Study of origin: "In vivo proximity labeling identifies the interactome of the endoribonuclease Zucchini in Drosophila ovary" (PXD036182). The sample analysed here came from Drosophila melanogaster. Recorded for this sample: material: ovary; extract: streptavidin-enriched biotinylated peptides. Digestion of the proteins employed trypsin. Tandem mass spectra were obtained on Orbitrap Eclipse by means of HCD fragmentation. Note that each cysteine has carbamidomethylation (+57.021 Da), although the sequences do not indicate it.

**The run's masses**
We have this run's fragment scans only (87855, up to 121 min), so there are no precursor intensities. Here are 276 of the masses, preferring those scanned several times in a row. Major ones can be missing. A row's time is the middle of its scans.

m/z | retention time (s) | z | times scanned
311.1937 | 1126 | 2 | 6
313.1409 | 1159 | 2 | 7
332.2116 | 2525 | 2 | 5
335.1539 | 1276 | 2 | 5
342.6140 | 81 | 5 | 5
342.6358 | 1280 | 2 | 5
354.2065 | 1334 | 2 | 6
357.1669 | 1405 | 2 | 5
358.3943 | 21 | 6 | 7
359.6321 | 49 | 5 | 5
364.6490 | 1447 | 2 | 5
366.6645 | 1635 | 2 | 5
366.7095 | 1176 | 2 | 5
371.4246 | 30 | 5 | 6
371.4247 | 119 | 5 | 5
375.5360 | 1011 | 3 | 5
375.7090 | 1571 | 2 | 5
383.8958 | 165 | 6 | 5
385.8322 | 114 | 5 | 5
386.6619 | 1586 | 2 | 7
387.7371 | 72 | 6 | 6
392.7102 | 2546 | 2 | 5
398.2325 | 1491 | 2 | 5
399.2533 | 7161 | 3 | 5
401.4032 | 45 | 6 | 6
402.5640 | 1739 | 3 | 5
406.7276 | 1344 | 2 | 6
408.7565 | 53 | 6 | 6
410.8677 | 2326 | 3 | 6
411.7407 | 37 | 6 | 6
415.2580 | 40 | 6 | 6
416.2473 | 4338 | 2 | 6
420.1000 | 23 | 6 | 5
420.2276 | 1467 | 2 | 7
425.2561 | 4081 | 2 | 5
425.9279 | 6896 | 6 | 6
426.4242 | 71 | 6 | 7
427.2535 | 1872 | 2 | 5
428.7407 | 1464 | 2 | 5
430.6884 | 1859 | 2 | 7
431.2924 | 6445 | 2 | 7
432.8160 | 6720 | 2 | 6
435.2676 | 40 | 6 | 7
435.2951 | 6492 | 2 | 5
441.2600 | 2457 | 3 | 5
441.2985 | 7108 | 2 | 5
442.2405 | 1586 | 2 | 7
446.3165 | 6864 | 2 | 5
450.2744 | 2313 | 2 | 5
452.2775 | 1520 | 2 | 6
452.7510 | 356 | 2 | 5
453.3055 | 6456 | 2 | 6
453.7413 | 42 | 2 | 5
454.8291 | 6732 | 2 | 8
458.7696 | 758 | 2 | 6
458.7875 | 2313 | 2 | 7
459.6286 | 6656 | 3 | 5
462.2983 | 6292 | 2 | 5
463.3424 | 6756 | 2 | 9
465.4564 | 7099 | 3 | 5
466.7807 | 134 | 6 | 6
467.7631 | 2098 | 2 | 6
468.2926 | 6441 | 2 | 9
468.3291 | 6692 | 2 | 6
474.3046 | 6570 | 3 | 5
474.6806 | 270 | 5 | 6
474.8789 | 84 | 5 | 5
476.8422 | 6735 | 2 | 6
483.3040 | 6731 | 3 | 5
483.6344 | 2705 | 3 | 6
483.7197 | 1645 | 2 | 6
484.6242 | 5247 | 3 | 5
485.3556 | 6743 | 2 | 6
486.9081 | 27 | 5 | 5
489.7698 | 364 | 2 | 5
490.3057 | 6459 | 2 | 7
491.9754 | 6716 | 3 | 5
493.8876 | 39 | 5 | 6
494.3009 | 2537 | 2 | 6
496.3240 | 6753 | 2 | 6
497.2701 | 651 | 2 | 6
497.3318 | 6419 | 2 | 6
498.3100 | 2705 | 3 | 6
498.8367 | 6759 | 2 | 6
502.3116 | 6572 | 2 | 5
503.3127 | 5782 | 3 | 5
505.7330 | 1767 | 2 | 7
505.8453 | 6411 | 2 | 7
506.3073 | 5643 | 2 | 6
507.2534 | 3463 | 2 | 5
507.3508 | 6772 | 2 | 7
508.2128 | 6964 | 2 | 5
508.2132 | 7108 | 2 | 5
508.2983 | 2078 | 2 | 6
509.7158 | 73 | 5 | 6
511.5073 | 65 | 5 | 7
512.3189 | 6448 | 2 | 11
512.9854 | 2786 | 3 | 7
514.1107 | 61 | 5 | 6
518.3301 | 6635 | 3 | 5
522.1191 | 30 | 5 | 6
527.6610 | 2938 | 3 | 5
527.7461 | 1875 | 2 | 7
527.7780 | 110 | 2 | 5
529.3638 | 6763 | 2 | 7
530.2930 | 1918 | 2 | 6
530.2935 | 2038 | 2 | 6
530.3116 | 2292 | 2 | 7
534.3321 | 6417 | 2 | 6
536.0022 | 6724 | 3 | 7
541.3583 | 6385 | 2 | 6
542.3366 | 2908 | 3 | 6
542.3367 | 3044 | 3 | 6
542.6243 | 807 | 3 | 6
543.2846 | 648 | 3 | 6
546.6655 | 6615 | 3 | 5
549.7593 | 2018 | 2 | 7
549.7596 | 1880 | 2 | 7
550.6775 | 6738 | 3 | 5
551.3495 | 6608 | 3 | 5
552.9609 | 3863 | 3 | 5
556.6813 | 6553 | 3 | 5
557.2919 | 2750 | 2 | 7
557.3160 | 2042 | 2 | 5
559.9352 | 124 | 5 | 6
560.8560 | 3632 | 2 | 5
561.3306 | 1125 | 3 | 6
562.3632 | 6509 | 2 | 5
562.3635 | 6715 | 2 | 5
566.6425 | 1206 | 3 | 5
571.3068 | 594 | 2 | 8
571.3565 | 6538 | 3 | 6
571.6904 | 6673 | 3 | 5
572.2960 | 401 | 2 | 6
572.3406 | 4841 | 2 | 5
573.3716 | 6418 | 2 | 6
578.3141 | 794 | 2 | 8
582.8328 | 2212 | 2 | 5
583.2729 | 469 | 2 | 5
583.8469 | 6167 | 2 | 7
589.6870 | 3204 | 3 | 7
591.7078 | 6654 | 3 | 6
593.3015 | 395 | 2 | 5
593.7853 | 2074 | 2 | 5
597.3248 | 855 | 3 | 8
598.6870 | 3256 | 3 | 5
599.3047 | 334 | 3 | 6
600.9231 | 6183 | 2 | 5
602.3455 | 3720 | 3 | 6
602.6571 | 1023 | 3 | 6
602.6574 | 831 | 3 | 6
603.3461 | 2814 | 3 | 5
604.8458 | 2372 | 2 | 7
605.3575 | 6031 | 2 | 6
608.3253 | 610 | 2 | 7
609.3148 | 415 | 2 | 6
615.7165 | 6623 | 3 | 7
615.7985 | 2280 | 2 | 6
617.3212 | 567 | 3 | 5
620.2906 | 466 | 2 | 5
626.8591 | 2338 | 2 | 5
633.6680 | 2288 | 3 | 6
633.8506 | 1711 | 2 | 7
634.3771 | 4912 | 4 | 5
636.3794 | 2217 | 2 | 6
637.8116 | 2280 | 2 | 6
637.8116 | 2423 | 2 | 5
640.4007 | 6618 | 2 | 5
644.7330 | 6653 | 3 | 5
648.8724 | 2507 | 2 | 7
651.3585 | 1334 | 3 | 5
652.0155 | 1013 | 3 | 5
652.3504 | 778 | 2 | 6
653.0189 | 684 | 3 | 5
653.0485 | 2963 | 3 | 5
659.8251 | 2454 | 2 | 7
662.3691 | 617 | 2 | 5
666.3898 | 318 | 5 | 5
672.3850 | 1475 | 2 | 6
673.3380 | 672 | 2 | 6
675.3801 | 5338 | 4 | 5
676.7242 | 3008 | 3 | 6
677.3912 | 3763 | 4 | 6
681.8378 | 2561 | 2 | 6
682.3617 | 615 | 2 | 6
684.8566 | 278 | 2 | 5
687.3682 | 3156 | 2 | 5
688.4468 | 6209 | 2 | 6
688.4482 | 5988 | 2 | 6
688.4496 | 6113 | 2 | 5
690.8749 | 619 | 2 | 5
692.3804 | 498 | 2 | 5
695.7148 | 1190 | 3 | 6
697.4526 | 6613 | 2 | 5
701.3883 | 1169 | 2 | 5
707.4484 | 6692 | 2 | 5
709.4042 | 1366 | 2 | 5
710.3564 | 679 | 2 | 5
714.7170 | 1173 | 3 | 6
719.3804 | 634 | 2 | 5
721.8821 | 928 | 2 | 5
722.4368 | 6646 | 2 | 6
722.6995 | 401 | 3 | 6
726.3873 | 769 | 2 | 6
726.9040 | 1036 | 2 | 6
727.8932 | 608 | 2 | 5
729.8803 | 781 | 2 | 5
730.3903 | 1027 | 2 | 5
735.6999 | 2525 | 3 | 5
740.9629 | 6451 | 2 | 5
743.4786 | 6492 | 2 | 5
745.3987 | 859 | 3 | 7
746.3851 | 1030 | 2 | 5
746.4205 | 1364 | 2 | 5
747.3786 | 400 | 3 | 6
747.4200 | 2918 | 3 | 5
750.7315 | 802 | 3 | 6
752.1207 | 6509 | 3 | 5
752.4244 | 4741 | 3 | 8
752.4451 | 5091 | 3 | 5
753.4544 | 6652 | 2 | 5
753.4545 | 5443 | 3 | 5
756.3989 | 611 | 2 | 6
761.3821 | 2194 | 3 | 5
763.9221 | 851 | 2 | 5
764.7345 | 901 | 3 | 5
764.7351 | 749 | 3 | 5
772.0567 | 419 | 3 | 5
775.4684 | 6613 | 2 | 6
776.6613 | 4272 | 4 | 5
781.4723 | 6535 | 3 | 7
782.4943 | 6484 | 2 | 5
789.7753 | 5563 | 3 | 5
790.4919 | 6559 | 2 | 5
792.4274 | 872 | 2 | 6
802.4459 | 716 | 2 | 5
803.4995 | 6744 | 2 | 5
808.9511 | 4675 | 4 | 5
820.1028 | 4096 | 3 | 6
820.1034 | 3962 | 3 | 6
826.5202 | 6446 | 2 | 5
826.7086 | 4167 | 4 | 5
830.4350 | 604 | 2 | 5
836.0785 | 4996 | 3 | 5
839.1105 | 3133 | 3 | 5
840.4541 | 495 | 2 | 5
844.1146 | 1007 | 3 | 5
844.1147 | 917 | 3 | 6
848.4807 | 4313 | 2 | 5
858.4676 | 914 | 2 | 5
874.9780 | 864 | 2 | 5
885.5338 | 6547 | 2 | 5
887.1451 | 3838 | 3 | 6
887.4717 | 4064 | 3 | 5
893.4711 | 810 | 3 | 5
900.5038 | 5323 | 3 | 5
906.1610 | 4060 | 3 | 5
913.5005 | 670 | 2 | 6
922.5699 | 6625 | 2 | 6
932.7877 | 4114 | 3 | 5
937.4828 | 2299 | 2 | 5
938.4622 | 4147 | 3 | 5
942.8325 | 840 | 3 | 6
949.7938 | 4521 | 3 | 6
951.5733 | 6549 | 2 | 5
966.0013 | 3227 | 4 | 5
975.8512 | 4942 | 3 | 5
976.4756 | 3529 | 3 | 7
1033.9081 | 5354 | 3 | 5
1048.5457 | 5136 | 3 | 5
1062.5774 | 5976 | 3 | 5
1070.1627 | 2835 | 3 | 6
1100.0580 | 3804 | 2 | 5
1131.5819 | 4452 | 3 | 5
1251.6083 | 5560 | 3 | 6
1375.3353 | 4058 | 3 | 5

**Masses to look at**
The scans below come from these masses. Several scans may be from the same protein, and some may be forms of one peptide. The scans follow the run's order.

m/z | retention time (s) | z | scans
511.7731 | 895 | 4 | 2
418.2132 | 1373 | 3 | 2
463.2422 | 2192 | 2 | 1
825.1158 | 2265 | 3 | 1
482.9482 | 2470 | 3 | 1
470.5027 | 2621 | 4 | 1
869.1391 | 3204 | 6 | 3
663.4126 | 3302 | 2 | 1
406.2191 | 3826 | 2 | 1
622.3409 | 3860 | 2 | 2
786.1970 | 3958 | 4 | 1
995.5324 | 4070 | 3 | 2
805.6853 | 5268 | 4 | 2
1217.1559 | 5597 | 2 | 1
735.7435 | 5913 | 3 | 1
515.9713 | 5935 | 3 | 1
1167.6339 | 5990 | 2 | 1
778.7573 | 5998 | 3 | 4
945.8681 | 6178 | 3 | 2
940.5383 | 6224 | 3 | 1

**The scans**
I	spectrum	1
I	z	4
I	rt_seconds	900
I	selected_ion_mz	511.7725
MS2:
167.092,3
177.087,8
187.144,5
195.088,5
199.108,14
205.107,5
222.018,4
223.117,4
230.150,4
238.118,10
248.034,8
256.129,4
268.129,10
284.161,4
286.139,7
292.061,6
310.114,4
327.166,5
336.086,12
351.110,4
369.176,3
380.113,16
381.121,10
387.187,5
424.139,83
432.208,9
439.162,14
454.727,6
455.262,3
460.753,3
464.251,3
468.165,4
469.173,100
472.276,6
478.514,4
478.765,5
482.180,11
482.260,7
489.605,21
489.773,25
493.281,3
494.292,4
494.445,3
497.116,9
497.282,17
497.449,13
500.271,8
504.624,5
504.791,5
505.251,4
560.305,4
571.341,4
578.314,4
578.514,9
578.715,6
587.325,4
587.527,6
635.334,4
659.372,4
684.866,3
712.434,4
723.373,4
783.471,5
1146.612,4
Peak assignments:
y6+ 659.372
y12++ 723.373
Call: LGVLTDGFFFKCSLNLGR, possible, 60%

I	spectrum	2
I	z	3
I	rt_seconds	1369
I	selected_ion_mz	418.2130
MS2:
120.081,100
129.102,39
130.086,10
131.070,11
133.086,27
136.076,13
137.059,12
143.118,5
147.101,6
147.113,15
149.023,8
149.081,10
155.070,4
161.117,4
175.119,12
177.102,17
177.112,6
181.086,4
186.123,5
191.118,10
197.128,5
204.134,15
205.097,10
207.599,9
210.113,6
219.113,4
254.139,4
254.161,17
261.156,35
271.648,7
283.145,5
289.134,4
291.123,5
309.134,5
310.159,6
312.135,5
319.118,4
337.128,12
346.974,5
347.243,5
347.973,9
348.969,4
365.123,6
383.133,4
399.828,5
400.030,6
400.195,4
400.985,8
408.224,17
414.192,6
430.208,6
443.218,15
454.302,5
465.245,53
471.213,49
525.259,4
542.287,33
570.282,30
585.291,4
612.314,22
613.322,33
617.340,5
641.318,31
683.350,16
Peak assignments:
imm(F) 120.081
y5+ 465.245
b4+ 471.213
y1-H2O+ 129.102
y3+ 261.156
a5+ 542.287
a6+ 613.322
b6+ 641.318
b5+ 570.282
y6+ 612.314
y4+ 408.224
int(FG-CO) 177.102
b2+ 254.161
y7+ 683.350
y1+ 147.113
a4+ 443.218
y2+ 204.134
int(AF-CO) 191.118
y1-NH3+ 130.086
int(FG) 205.097
b3++ 207.599
b3+ 414.192
y2-H2O+ 186.123
int(AF) 219.113
Call: RPCGVAFGFGGK, confident, 99%

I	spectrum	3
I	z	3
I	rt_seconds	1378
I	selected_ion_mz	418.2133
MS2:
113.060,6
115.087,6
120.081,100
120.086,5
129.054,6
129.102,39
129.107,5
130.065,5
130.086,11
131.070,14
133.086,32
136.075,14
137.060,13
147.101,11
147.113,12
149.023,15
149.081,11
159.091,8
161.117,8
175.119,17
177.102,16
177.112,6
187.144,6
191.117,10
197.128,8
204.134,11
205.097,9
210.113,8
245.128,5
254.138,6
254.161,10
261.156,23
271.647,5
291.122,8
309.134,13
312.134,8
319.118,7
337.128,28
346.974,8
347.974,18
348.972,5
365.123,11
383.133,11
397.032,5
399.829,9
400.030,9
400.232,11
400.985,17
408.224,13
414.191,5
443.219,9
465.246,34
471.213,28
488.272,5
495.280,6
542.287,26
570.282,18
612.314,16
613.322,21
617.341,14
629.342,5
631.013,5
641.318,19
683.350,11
The same precursor as scan 2 and at about the same time. The peaks in common include scan 2's b6+, y1+, y2+, y3+, y4+, y5+, y6+ and y7+.
Peak assignments:
imm(F) 120.081
y1-H2O+ 129.102
y5+ 465.246
b4+ 471.213
a5+ 542.287
y3+ 261.156
a6+ 613.322
b6+ 641.318
b5+ 570.282
y6+ 612.314
y4+ 408.224
y1+ 147.113
y2+ 204.134
y7+ 683.350
y1-NH3+ 130.086
b2+ 254.161
a4+ 443.219
b3+ 414.191
Call: RPCGVAFGFGGK, confident, 99%

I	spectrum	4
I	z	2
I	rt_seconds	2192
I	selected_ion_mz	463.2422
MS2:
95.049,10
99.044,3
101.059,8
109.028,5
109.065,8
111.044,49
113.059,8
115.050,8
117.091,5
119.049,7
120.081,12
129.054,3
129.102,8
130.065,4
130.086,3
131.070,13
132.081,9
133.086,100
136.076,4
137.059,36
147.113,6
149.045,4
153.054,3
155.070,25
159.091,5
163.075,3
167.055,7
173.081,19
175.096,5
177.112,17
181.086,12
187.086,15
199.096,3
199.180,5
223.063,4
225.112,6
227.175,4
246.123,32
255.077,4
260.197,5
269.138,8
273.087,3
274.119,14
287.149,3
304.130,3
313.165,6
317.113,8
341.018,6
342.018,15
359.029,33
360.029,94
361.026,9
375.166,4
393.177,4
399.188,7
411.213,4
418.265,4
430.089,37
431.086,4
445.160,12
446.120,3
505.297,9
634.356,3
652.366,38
Peak assignments:
y6+ 652.366
a2+ 246.123
b2+ 274.119
imm(F) 120.081
y5+ 505.297
y1-H2O+ 129.102
y1+ 147.113
y2+ 260.197
imm(W) 159.091
y7-NH3++ 411.213
y4+ 418.265
y1-NH3+ 130.086
y6-H2O+ 634.356
Call: SWFSSALK, confident, 99%

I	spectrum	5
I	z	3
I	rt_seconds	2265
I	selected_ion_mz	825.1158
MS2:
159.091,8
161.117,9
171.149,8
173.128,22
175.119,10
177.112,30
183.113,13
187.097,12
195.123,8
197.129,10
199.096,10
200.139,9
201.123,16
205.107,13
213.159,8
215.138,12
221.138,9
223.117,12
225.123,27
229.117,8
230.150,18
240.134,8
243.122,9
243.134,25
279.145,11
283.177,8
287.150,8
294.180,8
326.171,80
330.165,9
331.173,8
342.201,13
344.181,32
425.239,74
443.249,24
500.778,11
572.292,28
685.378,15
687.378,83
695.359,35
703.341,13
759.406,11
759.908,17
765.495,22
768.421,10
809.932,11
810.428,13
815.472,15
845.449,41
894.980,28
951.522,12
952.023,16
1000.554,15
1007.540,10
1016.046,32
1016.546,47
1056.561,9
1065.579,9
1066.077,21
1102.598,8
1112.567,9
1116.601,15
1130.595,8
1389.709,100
Peak assignments:
y13+ 1389.709
y7+ 687.378
b3-H2O+ 326.171
b4-H2O+ 425.239
y19++ isotope 1016.546
y16++ 845.449
y13++ 695.359
b3+ 344.181
y19++ 1016.046
y17++ 894.980
b5+ 572.292
b2-H2O+ 225.123
b2+ 243.134
b4+ 443.249
int(TV-CO) 173.128
y20++ isotope 1066.077
int(TK) 230.150
y14++ isotope 759.908
y18++ isotope 952.023
int(TV) 201.123
y8+ 815.472
y10+ 1000.554
b6+ 685.378
int(PYEGQK) 703.341
int(TV-H2O) 183.113
y15++ isotope 810.428
int(VEI) 342.201
y18++ 951.522
a2+ 215.138
y10++ 500.778
y14++ 759.406
y15++ 809.932
y1+ 175.119
y19-NH3++ 1007.540
y20++ 1065.579
int(TVE) 330.165
y11-NH3+ 1112.567
int(KPG) 283.177
y6-NH3++ 287.150
int(IV) 213.159
int(VE) 229.117
Call: [Acetyl]-SLTVEIVATKPYEGQKPGTSGLR, confident, 99%

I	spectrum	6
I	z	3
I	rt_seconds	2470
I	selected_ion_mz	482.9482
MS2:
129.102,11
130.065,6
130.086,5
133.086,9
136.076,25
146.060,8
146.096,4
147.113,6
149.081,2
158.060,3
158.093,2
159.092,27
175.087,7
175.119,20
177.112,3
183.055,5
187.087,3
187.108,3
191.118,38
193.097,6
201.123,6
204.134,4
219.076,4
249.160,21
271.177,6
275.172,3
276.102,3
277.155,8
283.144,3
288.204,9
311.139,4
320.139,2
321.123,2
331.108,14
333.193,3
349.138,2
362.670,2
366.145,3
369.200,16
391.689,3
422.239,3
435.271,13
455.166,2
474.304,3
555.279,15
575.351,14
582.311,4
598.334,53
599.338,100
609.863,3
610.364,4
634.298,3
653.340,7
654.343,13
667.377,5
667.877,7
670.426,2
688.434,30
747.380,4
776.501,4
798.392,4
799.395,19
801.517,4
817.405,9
Peak assignments:
y1-H2O+ 129.102
y12++ isotope 667.877
a2+ 201.123
y1+ 147.113
y1-NH3+ 130.086
y12++ 667.377
y2+ 204.134
y7+ 776.501
y11++ isotope 610.364
y11++ 609.863
y2-NH3+ 187.108
y4+ 422.239
y3+ 275.172
Call: LDSQNLKLLFAGK, probable, 90%

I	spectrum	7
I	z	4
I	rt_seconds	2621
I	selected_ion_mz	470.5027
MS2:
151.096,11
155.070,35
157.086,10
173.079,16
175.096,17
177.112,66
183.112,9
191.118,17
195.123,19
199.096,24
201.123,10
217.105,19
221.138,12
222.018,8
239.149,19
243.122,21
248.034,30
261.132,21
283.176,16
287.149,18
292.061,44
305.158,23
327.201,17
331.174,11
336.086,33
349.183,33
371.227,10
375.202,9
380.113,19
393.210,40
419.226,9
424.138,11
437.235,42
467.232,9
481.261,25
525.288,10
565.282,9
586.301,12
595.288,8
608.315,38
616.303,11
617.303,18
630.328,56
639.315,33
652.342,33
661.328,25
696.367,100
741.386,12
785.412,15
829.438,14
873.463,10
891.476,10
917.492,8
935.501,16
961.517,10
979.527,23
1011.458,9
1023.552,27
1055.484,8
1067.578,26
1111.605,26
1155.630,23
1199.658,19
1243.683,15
Peak assignments: nothing assigned
Call: unknown

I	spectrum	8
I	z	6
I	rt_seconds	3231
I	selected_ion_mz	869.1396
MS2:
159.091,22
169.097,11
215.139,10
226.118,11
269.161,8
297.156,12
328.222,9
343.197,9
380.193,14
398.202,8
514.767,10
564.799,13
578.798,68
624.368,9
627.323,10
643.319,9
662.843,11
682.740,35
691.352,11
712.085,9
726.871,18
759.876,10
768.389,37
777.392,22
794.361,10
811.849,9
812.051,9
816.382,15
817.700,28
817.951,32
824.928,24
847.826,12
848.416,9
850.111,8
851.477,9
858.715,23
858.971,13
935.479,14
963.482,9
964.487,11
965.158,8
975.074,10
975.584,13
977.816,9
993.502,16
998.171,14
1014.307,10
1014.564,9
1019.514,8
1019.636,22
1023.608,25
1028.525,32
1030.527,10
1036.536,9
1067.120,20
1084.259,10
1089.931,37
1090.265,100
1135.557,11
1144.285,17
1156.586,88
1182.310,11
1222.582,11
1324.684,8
Peak assignments: nothing assigned
Call: no reliable match

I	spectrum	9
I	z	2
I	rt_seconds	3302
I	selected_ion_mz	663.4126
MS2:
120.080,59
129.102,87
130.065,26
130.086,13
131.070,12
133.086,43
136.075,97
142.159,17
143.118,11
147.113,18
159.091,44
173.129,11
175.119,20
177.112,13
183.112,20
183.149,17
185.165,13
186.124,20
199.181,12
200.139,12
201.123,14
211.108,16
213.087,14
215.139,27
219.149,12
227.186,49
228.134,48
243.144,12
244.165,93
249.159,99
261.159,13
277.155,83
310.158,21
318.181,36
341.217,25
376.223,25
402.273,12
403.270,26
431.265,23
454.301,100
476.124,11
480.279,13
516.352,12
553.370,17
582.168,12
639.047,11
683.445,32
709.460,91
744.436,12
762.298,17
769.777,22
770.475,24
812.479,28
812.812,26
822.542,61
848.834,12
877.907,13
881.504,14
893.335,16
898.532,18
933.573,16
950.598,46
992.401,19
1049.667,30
Peak assignments:
y4+ 454.301
a2+ 249.159
imm(Y) 136.075
y2+ 244.165
y7+ 709.460
y1-H2O+ 129.102
b2+ 277.155
y8+ 822.542
int(VQ) 228.134
y9+ 950.598
y10+ 1049.667
b3+ 376.223
int(LVQ) 341.217
y1+ 147.113
y5+ 553.370
y9-NH3+ 933.573
y1-NH3+ 130.086
int(VQ-CO) 200.139
Call: YLVQLGVVPLPK, confident, 99%

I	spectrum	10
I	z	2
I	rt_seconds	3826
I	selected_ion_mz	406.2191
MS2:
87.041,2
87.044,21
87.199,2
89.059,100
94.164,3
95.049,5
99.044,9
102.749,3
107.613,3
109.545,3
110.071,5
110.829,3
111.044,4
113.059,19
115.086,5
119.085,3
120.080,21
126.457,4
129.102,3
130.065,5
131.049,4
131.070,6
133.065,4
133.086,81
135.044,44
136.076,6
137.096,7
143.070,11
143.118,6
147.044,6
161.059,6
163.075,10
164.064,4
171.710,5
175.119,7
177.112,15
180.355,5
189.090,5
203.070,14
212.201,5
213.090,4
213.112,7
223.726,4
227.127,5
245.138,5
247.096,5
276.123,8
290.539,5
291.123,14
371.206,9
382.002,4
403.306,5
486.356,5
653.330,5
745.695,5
Peak assignments: nothing assigned
Call: no peptide assigned

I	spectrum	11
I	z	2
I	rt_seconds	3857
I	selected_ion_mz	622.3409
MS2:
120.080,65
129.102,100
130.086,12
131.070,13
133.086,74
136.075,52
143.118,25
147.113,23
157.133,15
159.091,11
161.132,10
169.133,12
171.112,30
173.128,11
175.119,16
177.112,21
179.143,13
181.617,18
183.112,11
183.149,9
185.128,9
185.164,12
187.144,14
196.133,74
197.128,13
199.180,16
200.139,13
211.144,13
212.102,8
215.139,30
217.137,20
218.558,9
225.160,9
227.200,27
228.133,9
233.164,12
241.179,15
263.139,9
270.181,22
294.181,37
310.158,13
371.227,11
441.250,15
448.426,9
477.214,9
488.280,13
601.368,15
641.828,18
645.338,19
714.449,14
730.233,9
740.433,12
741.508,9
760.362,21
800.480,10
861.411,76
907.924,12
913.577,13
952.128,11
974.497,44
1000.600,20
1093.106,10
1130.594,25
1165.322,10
Peak assignments:
y1-H2O+ 129.102
y7+ 861.411
imm(F) 120.080
y8+ 974.497
y2+ 294.181
b2+ 171.112
a2+ 143.118
y10+ 1130.594
y1+ 147.113
b3+ 270.181
y6+ 760.362
y5+ 645.338
y3+ 441.250
y1-NH3+ 130.086
int(GVLT) 371.227
Call: LGVLTDGFFFK, confident, 99%

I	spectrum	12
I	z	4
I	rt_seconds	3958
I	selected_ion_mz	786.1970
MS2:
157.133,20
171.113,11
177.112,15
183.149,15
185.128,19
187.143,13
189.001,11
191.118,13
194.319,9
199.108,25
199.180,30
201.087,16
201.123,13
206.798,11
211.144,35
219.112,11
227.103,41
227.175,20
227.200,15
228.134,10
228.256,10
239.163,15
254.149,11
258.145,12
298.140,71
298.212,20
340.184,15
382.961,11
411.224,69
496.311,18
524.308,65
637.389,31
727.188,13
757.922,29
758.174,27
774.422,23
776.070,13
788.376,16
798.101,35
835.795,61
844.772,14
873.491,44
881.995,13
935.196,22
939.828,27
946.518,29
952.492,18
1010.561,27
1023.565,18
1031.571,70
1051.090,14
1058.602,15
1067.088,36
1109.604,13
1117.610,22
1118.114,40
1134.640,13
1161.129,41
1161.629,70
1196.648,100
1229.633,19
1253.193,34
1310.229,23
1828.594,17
Peak assignments:
y21++ 1196.648
int(PEA) 298.140
y20++ isotope 1161.629
y17++ 1031.571
b4+ 411.224
b5+ 524.308
y22+++ 835.795
y23+++ 873.491
int(PE) 227.103
y20++ 1161.129
y19++ isotope 1118.114
y18++ 1067.088
y21+++ 798.101
b2+ 211.144
y22++ 1253.193
b6+ 637.389
int(LI-CO) 199.180
y15++ 946.518
y27++++ 757.922
y27++++ isotope 758.174
int(PE-CO) 199.108
y20+++ 774.422
y19++ 1117.610
int(AL-CO) 157.133
int(ALI) 298.212
int(LI) 227.175
int(AL) 185.128
a5+ 496.311
int(EA) 201.087
b3+ 340.184
a2+ 183.149
y14++ 881.995
y2-NH3+ 258.145
int(GI) 171.113
int(LN) 228.134
Call: IPEALIIASTAGIETLNRTQTRYLLQQK, probable, 90%

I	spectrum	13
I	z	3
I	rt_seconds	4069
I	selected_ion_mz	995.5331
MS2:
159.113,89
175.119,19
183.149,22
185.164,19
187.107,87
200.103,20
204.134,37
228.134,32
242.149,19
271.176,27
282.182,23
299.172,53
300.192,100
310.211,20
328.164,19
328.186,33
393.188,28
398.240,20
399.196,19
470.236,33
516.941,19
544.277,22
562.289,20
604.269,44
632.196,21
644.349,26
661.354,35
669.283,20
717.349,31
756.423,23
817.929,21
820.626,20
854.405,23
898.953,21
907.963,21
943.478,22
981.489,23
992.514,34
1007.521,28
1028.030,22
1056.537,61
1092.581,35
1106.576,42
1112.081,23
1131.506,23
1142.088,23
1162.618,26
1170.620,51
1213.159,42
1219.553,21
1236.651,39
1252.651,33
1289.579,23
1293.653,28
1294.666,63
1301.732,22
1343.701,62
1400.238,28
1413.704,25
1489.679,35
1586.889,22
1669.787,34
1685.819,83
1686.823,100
Peak assignments:
y16+ isotope 1686.823
b3+ 300.192
a2+ 159.113
b2+ 187.107
y16+ 1685.819
y21++ 1056.537
int(GAGI) 299.172
y6+ 604.269
y2+ 204.134
b6+ 661.354
y14+ 1489.679
y19++ 992.514
int(LVD) 328.186
int(VGA) 228.134
y7+ 717.349
y25++ 1293.653
y23++ 1162.618
y8+ 854.405
y12+ 1289.579
y10+ 1131.506
b7-H2O+ 756.423
b3-H2O+ 282.182
y20++ 1028.030
y17-NH3++ 898.953
int(AGI) 242.149
int(LGNN) 399.196
Call: SVLVDFLVGAGIKPVSIASYNHLGNNDGK, confident, 99%

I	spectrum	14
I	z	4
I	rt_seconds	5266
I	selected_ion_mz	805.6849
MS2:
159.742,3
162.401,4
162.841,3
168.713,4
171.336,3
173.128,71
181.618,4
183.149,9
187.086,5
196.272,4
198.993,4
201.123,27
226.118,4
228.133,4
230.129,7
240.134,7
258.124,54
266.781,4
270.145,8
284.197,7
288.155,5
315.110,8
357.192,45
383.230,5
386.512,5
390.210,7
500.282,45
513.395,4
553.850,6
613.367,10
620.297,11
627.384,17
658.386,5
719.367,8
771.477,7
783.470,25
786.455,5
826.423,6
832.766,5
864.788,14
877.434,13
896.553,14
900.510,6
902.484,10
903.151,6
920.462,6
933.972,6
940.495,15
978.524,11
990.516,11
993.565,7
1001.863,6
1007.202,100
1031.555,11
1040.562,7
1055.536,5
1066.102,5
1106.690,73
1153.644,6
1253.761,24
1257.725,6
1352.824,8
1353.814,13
Peak assignments:
y26+++ 1007.202
a2+ 173.128
b2+ 201.123
y24+++ 940.495
y22+++ 864.788
y15++ 877.434
y5+ 620.297
y17++ 990.516
y23+++ 902.484
b3-H2O+ 270.145
y6+ 719.367
y3+ 390.210
y16++ 933.972
b3+ 288.155
b4-H2O+ 383.230
Call: TVSLNIVERVELISANFIRCSVVTETNR, probable, 90%
Likely co-fragmented peptide: IGLFGGAGVGKTVLIMELINNVAK [z=3] - b3+ 284.197, y6+ 658.386, y8+ 900.510, y9+ 1031.555, y11+ 1257.725

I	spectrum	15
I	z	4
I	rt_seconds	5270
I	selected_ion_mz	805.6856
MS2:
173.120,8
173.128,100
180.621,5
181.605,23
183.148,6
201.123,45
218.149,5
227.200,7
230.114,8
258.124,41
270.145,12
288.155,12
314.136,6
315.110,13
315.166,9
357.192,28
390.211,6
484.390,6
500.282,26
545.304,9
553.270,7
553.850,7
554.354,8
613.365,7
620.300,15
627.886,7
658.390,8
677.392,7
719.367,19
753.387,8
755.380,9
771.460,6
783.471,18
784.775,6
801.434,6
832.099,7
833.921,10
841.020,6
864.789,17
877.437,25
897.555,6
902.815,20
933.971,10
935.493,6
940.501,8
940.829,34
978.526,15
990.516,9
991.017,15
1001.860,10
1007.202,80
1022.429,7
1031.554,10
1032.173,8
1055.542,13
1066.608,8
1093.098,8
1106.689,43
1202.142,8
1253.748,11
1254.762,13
The same precursor as scan 14 and at about the same time. Shared peaks include scan 14's y5+, y6+, y15++, y16++, y17++, y22+++, y24+++ and y26+++.
Peak assignments:
a2+ 173.128
y26+++ 1007.202
b2+ 201.123
y15++ 877.437
y6+ 719.367
y22+++ 864.789
y17++ isotope 991.017
y5+ 620.300
b3+ 288.155
b3-H2O+ 270.145
y16++ 933.971
y14++ 833.921
int(SLN) 315.166
y17++ 990.516
y24+++ 940.501
b12++ 677.392
y3+ 390.211
b21+++ 801.434
Call: TVSLNIVERVELISANFIRCSVVTETNR, probable, 90%

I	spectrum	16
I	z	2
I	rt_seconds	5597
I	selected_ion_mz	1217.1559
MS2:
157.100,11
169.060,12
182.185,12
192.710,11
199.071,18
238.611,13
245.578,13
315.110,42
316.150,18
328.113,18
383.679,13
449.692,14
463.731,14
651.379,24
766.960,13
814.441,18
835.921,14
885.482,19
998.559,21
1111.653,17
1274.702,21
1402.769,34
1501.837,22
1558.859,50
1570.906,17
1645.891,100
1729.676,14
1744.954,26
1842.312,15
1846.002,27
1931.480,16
Peak assignments:
y14+ 1645.891
y13+ 1558.859
y11+ 1402.769
y16+ 1846.002
y15+ 1744.954
y5+ 651.379
y12+ 1501.837
y8+ 998.559
y10+ 1274.702
y7+ 885.482
y6+ 814.441
y9+ 1111.653
Call: SLTTGQTVSGVQYLLAYLSYIR, confident, 99%

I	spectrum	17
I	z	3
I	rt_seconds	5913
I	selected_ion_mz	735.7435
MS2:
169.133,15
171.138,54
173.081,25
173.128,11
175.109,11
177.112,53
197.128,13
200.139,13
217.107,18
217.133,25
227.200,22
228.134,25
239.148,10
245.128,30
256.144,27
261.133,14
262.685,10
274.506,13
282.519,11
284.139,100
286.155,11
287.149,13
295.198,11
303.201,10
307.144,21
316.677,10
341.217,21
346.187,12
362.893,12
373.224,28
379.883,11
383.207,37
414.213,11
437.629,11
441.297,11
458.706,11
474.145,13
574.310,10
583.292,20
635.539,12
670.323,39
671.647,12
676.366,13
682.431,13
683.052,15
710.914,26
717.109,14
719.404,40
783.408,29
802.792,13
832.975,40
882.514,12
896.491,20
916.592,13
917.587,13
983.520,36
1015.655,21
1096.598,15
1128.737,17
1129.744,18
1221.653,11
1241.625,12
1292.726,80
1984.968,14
Peak assignments:
y11+ 1292.726
y14++ 832.975
y5+ 670.323
y6-H2O++ 383.207
y8+ 983.520
y6+ 783.408
int(PFK) 373.224
y12++ 710.914
a3+ 228.134
y2+ 307.144
y7+ 896.491
y4+ 583.292
y17+++ 683.052
y9+ 1096.598
int(PFKPVL) 682.431
y15++ 882.514
Call: SAPWVPFKPVLSLLSYLCK, confident, 99%

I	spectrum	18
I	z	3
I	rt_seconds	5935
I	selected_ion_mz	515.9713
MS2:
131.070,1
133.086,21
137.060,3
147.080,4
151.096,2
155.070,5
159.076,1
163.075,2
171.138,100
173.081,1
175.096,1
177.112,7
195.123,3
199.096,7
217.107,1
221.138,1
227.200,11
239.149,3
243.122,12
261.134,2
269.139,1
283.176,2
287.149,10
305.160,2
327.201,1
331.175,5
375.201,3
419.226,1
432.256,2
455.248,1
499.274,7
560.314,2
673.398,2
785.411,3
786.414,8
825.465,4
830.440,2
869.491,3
Peak assignments:
y5+ 560.314
y6+ 673.398
y4+ 432.256
a2+ 159.076
Call: GESILLFLIQTVGR, possible, 60%

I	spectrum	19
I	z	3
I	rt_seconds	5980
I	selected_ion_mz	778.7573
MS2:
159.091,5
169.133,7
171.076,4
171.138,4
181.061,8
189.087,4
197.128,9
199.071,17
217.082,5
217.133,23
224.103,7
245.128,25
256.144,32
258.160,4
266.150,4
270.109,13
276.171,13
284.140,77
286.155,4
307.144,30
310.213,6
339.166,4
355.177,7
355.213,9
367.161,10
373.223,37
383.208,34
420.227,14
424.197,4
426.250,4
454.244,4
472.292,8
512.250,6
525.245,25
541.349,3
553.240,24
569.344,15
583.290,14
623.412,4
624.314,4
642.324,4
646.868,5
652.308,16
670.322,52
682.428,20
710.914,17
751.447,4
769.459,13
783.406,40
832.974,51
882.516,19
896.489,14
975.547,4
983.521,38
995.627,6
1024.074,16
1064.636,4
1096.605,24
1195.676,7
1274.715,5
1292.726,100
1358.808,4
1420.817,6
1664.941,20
Compared with scan 17, this peptide measures about 129.04 Da heavier. Recurring here: that scan's y4+, y6+, y7+, y8+, y9+, y11+, y12++ and y15++.
Peak assignments:
y11+ 1292.726
int(PW) 284.140
b6+ 670.322
b15++ 832.974
y6+ 783.406
y8+ 983.521
int(PFK) 373.223
int(PWV) 383.208
int(PW-CO) 256.144
y2+ 307.144
int(PF) 245.128
b5-H2O+ 553.240
y9+ 1096.605
int(PF-CO) 217.133
b15+ 1664.941
int(PFKPVL) 682.428
y15++ 882.516
y12++ 710.914
b2-H2O+ 199.071
b6-H2O+ 652.308
y17++ 1024.074
int(PFKPV) 569.344
y3+ 420.227
y4+ 583.290
y7+ 896.489
int(FK) 276.171
b3-H2O+ 270.109
b4-H2O+ 367.161
int(VP) 197.128
int(VPFK) 472.292
int(APW) 355.177
int(VP-CO) 169.133
y10+ 1195.676
int(PVL) 310.213
y12+ 1420.817
imm(W) 159.091
y11++ 646.868
b2+ 217.082
y11-H2O+ 1274.715
int(WV-CO) 258.160
int(PVLSLL) 623.412
int(APWV) 454.244
y16++ 975.547
a6+ 642.324
a2+ 189.087
int(WV) 286.155
Call: ESAPWVPFKPVLSLLSYLCK, confident, 99%

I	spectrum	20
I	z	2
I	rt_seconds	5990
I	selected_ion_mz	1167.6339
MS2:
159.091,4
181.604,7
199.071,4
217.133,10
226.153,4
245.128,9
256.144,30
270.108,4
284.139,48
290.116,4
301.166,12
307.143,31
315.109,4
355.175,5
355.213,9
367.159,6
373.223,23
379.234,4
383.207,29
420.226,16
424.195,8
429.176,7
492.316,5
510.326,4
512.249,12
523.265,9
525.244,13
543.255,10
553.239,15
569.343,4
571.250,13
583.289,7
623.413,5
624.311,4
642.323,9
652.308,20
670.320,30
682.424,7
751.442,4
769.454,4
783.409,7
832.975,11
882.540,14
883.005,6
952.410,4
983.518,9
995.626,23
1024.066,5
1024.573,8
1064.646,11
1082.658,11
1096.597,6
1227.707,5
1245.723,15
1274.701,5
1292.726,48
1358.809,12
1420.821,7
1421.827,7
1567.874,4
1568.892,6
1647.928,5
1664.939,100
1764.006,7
Same neutral mass as scan 19, at another charge and at about the same time. Recurring here: scan 19's y3+, y4+, y6+, y8+, y9+, y11+, y12+ and y17++.
Peak assignments:
b15+ 1664.939
y11+ 1292.726
int(PW) 284.139
y2+ 307.143
b6+ 670.320
int(PW-CO) 256.144
int(PWV) 383.207
int(PFK) 373.223
b6-H2O+ 652.308
y3+ 420.226
b5-H2O+ 553.239
b5+ 571.250
b15++ 832.975
int(PF-CO) 217.133
a5+ 543.255
int(PF) 245.128
y8+ 983.518
a6+ 642.323
y17++ isotope 1024.573
y4+ 583.289
int(PFKPVL) 682.424
y6+ 783.409
y15+ 1764.006
y12+ isotope 1421.827
y12+ 1420.821
y9+ 1096.597
b4-H2O+ 367.159
y11-H2O+ 1274.701
int(APW) 355.175
int(PVLSLL) 623.413
y17++ 1024.066
b15-NH3+ 1647.928
y2-NH3+ 290.116
imm(W) 159.091
int(PVLSL) 510.326
int(PFKPV) 569.343
y13+ 1567.874
b3-H2O+ 270.108
int(KP) 226.153
b2-H2O+ 199.071
Call: ESAPWVPFKPVLSLLSYLCK, confident, 99%

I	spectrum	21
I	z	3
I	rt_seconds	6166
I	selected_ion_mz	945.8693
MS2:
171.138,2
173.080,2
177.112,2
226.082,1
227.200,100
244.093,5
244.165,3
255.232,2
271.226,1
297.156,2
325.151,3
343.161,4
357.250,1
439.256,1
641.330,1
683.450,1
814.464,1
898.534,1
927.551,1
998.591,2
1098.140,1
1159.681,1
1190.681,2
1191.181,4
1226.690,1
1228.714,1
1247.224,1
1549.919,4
Peak assignments:
b2+ 244.093
b3+ 343.161
y14+ 1549.919
y22++ isotope 1191.181
y2+ 244.165
b3-H2O+ 325.151
y9+ 998.591
y22++ 1190.681
b2-H2O+ 226.082
int(PLID) 439.256
y8+ 927.551
y3+ 357.250
y23++ 1247.224
y11+ 1226.690
y20++ 1098.140
b6+ 641.330
y7+ 814.464
Call: ENVLGQASVM[Oxidation]LKPLIDIALEISQLPK, probable, 90%

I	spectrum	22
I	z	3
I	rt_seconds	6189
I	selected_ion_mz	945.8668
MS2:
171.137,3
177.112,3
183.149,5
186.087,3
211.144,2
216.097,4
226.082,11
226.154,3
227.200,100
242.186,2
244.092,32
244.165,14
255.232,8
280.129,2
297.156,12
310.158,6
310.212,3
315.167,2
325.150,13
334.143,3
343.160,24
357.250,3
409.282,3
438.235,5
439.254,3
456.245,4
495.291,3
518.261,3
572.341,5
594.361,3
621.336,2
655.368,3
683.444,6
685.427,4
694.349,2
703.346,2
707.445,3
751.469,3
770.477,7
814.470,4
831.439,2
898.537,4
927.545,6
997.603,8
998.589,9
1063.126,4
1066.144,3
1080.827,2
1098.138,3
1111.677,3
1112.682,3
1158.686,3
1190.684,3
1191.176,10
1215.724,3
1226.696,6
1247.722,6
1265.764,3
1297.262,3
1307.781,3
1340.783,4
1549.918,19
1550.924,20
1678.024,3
The same precursor as scan 21 and at about the same time. Recurring here: scan 21's y3+, y7+, y8+, y9+, y11+, y14+, y20++ and y22++.
Peak assignments:
b2+ 244.092
b3+ 343.160
y14+ isotope 1550.924
y14+ 1549.918
y2+ 244.165
b3-H2O+ 325.150
b2-H2O+ 226.082
y9+ 998.589
y11+ 1226.696
y8+ 927.545
y5+ 572.341
b4-H2O+ 438.235
a2+ 216.097
b4+ 456.245
y6+ 685.427
y7+ 814.470
y22-CH4SO++ 1158.686
int(PLID) 439.254
int(SVM[Oxidation]) 334.143
y22++ 1190.684
y3+ 357.250
y15+ 1678.024
y2-H2O+ 226.154
y10+ isotope 1112.682
y20++ 1098.138
y20-CH4SO++ 1066.144
y10+ 1111.677
b7-H2O+ 694.349
a3+ 315.167
Call: ENVLGQASVM[Oxidation]LKPLIDIALEISQLPK, confident, 99%

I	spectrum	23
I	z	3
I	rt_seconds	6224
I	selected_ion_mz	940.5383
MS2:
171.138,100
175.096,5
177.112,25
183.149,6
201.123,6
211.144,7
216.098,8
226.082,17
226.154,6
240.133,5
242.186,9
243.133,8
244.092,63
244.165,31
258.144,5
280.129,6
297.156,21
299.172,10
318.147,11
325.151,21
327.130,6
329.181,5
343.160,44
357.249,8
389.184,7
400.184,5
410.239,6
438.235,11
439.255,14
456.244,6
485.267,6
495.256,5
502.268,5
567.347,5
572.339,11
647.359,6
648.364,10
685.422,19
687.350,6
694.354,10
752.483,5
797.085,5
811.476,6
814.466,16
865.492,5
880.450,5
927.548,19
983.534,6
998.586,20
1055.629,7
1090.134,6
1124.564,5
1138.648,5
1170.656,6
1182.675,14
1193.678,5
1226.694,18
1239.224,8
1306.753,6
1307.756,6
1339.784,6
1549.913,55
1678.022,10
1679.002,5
Relative to scan 22, the neutral mass is about 15.99 Da lighter. Recurring here: scan 22's y5+, y6+, y7+, y8+, y9+, y11+, y14+ and y15+. Shifted by that mass, divided by the ion's charge: that scan's y20++ to 1090.134, y22++ to 1182.675.
Peak assignments:
b2+ 244.092
y14+ 1549.913
b3+ 343.160
y2+ 244.165
b3-H2O+ 325.151
y9+ 998.586
y8+ 927.548
y6+ 685.422
y11+ 1226.694
b2-H2O+ 226.082
y7+ 814.466
y22++ 1182.675
int(PLID) 439.255
int(SVM) 318.147
y5+ 572.339
b4-H2O+ 438.235
y15+ 1678.022
b7-H2O+ 694.354
int(LGQ) 299.172
int(LK) 242.186
y23++ 1239.224
a2+ 216.098
int(LE) 243.133
y3+ 357.249
int(ASVM) 389.184
int(PL) 211.144
y2-H2O+ 226.154
y12+ 1339.784
b4+ 456.244
y20++ 1090.134
int(IS) 201.123
int(PL-CO) 183.149
int(ASV-H2O) 240.133
b5-H2O+ 495.256
int(ASV) 258.144
b9-H2O+ 880.450
int(ISQ) 329.181
Call: ENVLGQASVMLKPLIDIALEISQLPK, confident, 99%

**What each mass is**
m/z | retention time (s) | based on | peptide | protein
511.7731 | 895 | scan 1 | LGVLTDGFFFKCSLNLGR (uncertain) | Rrp40, if the peptide is right
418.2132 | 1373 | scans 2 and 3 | RPCGVAFGFGGK | Sec31
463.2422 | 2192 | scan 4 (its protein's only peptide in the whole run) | SWFSSALK | ball (rests on one peptide)
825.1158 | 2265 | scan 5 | [Acetyl]-SLTVEIVATKPYEGQKPGTSGLR | Pgm1
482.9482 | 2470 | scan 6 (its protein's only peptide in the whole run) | LDSQNLKLLFAGK | Uncharacterized protein, isoform B (Q8IR75) (rests on one peptide)
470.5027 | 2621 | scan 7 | unassigned | -
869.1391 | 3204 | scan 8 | unassigned | -
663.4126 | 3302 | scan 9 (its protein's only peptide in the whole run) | YLVQLGVVPLPK | Ar4 (rests on one peptide)
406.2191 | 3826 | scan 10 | unassigned | -
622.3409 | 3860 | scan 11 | LGVLTDGFFFK | Rrp40
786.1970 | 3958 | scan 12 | IPEALIIASTAGIETLNRTQTRYLLQQK | Sec31
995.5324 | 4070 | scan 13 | SVLVDFLVGAGIKPVSIASYNHLGNNDGK | Inos
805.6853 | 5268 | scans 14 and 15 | TVSLNIVERVELISANFIRCSVVTETNR | hyd
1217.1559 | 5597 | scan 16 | SLTTGQTVSGVQYLLAYLSYIR | Srp68
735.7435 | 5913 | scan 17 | SAPWVPFKPVLSLLSYLCK | Inos
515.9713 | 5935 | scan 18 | GESILLFLIQTVGR (uncertain) | hyd, if the peptide is right
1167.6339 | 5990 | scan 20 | ESAPWVPFKPVLSLLSYLCK | Inos
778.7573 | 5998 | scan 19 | ESAPWVPFKPVLSLLSYLCK | Inos
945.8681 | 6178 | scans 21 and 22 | ENVLGQASVM[Oxidation]LKPLIDIALEISQLPK | Pgm1
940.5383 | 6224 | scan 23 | ENVLGQASVMLKPLIDIALEISQLPK | Pgm1

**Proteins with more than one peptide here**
- Scans 2, 3 and 12: 2 peptides of Protein transport protein Sec31A (Sec31, A0A0B4LEZ1). These scans cover residues 380-391 and 587-614 of its 1260 residues.
- Scans 5, 21, 22 and 23: 2 peptides of Phosphoglucomutase 1 (Pgm1, Q9VUY9). These scans cover residues 2-24 and 524-549 of its 560 residues.
- Scans 13, 17, 19 and 20: 3 peptides of Inositol-3-phosphate synthase (Inos, O97477). These scans cover residues 317-345 and 452-471 of its 565 residues.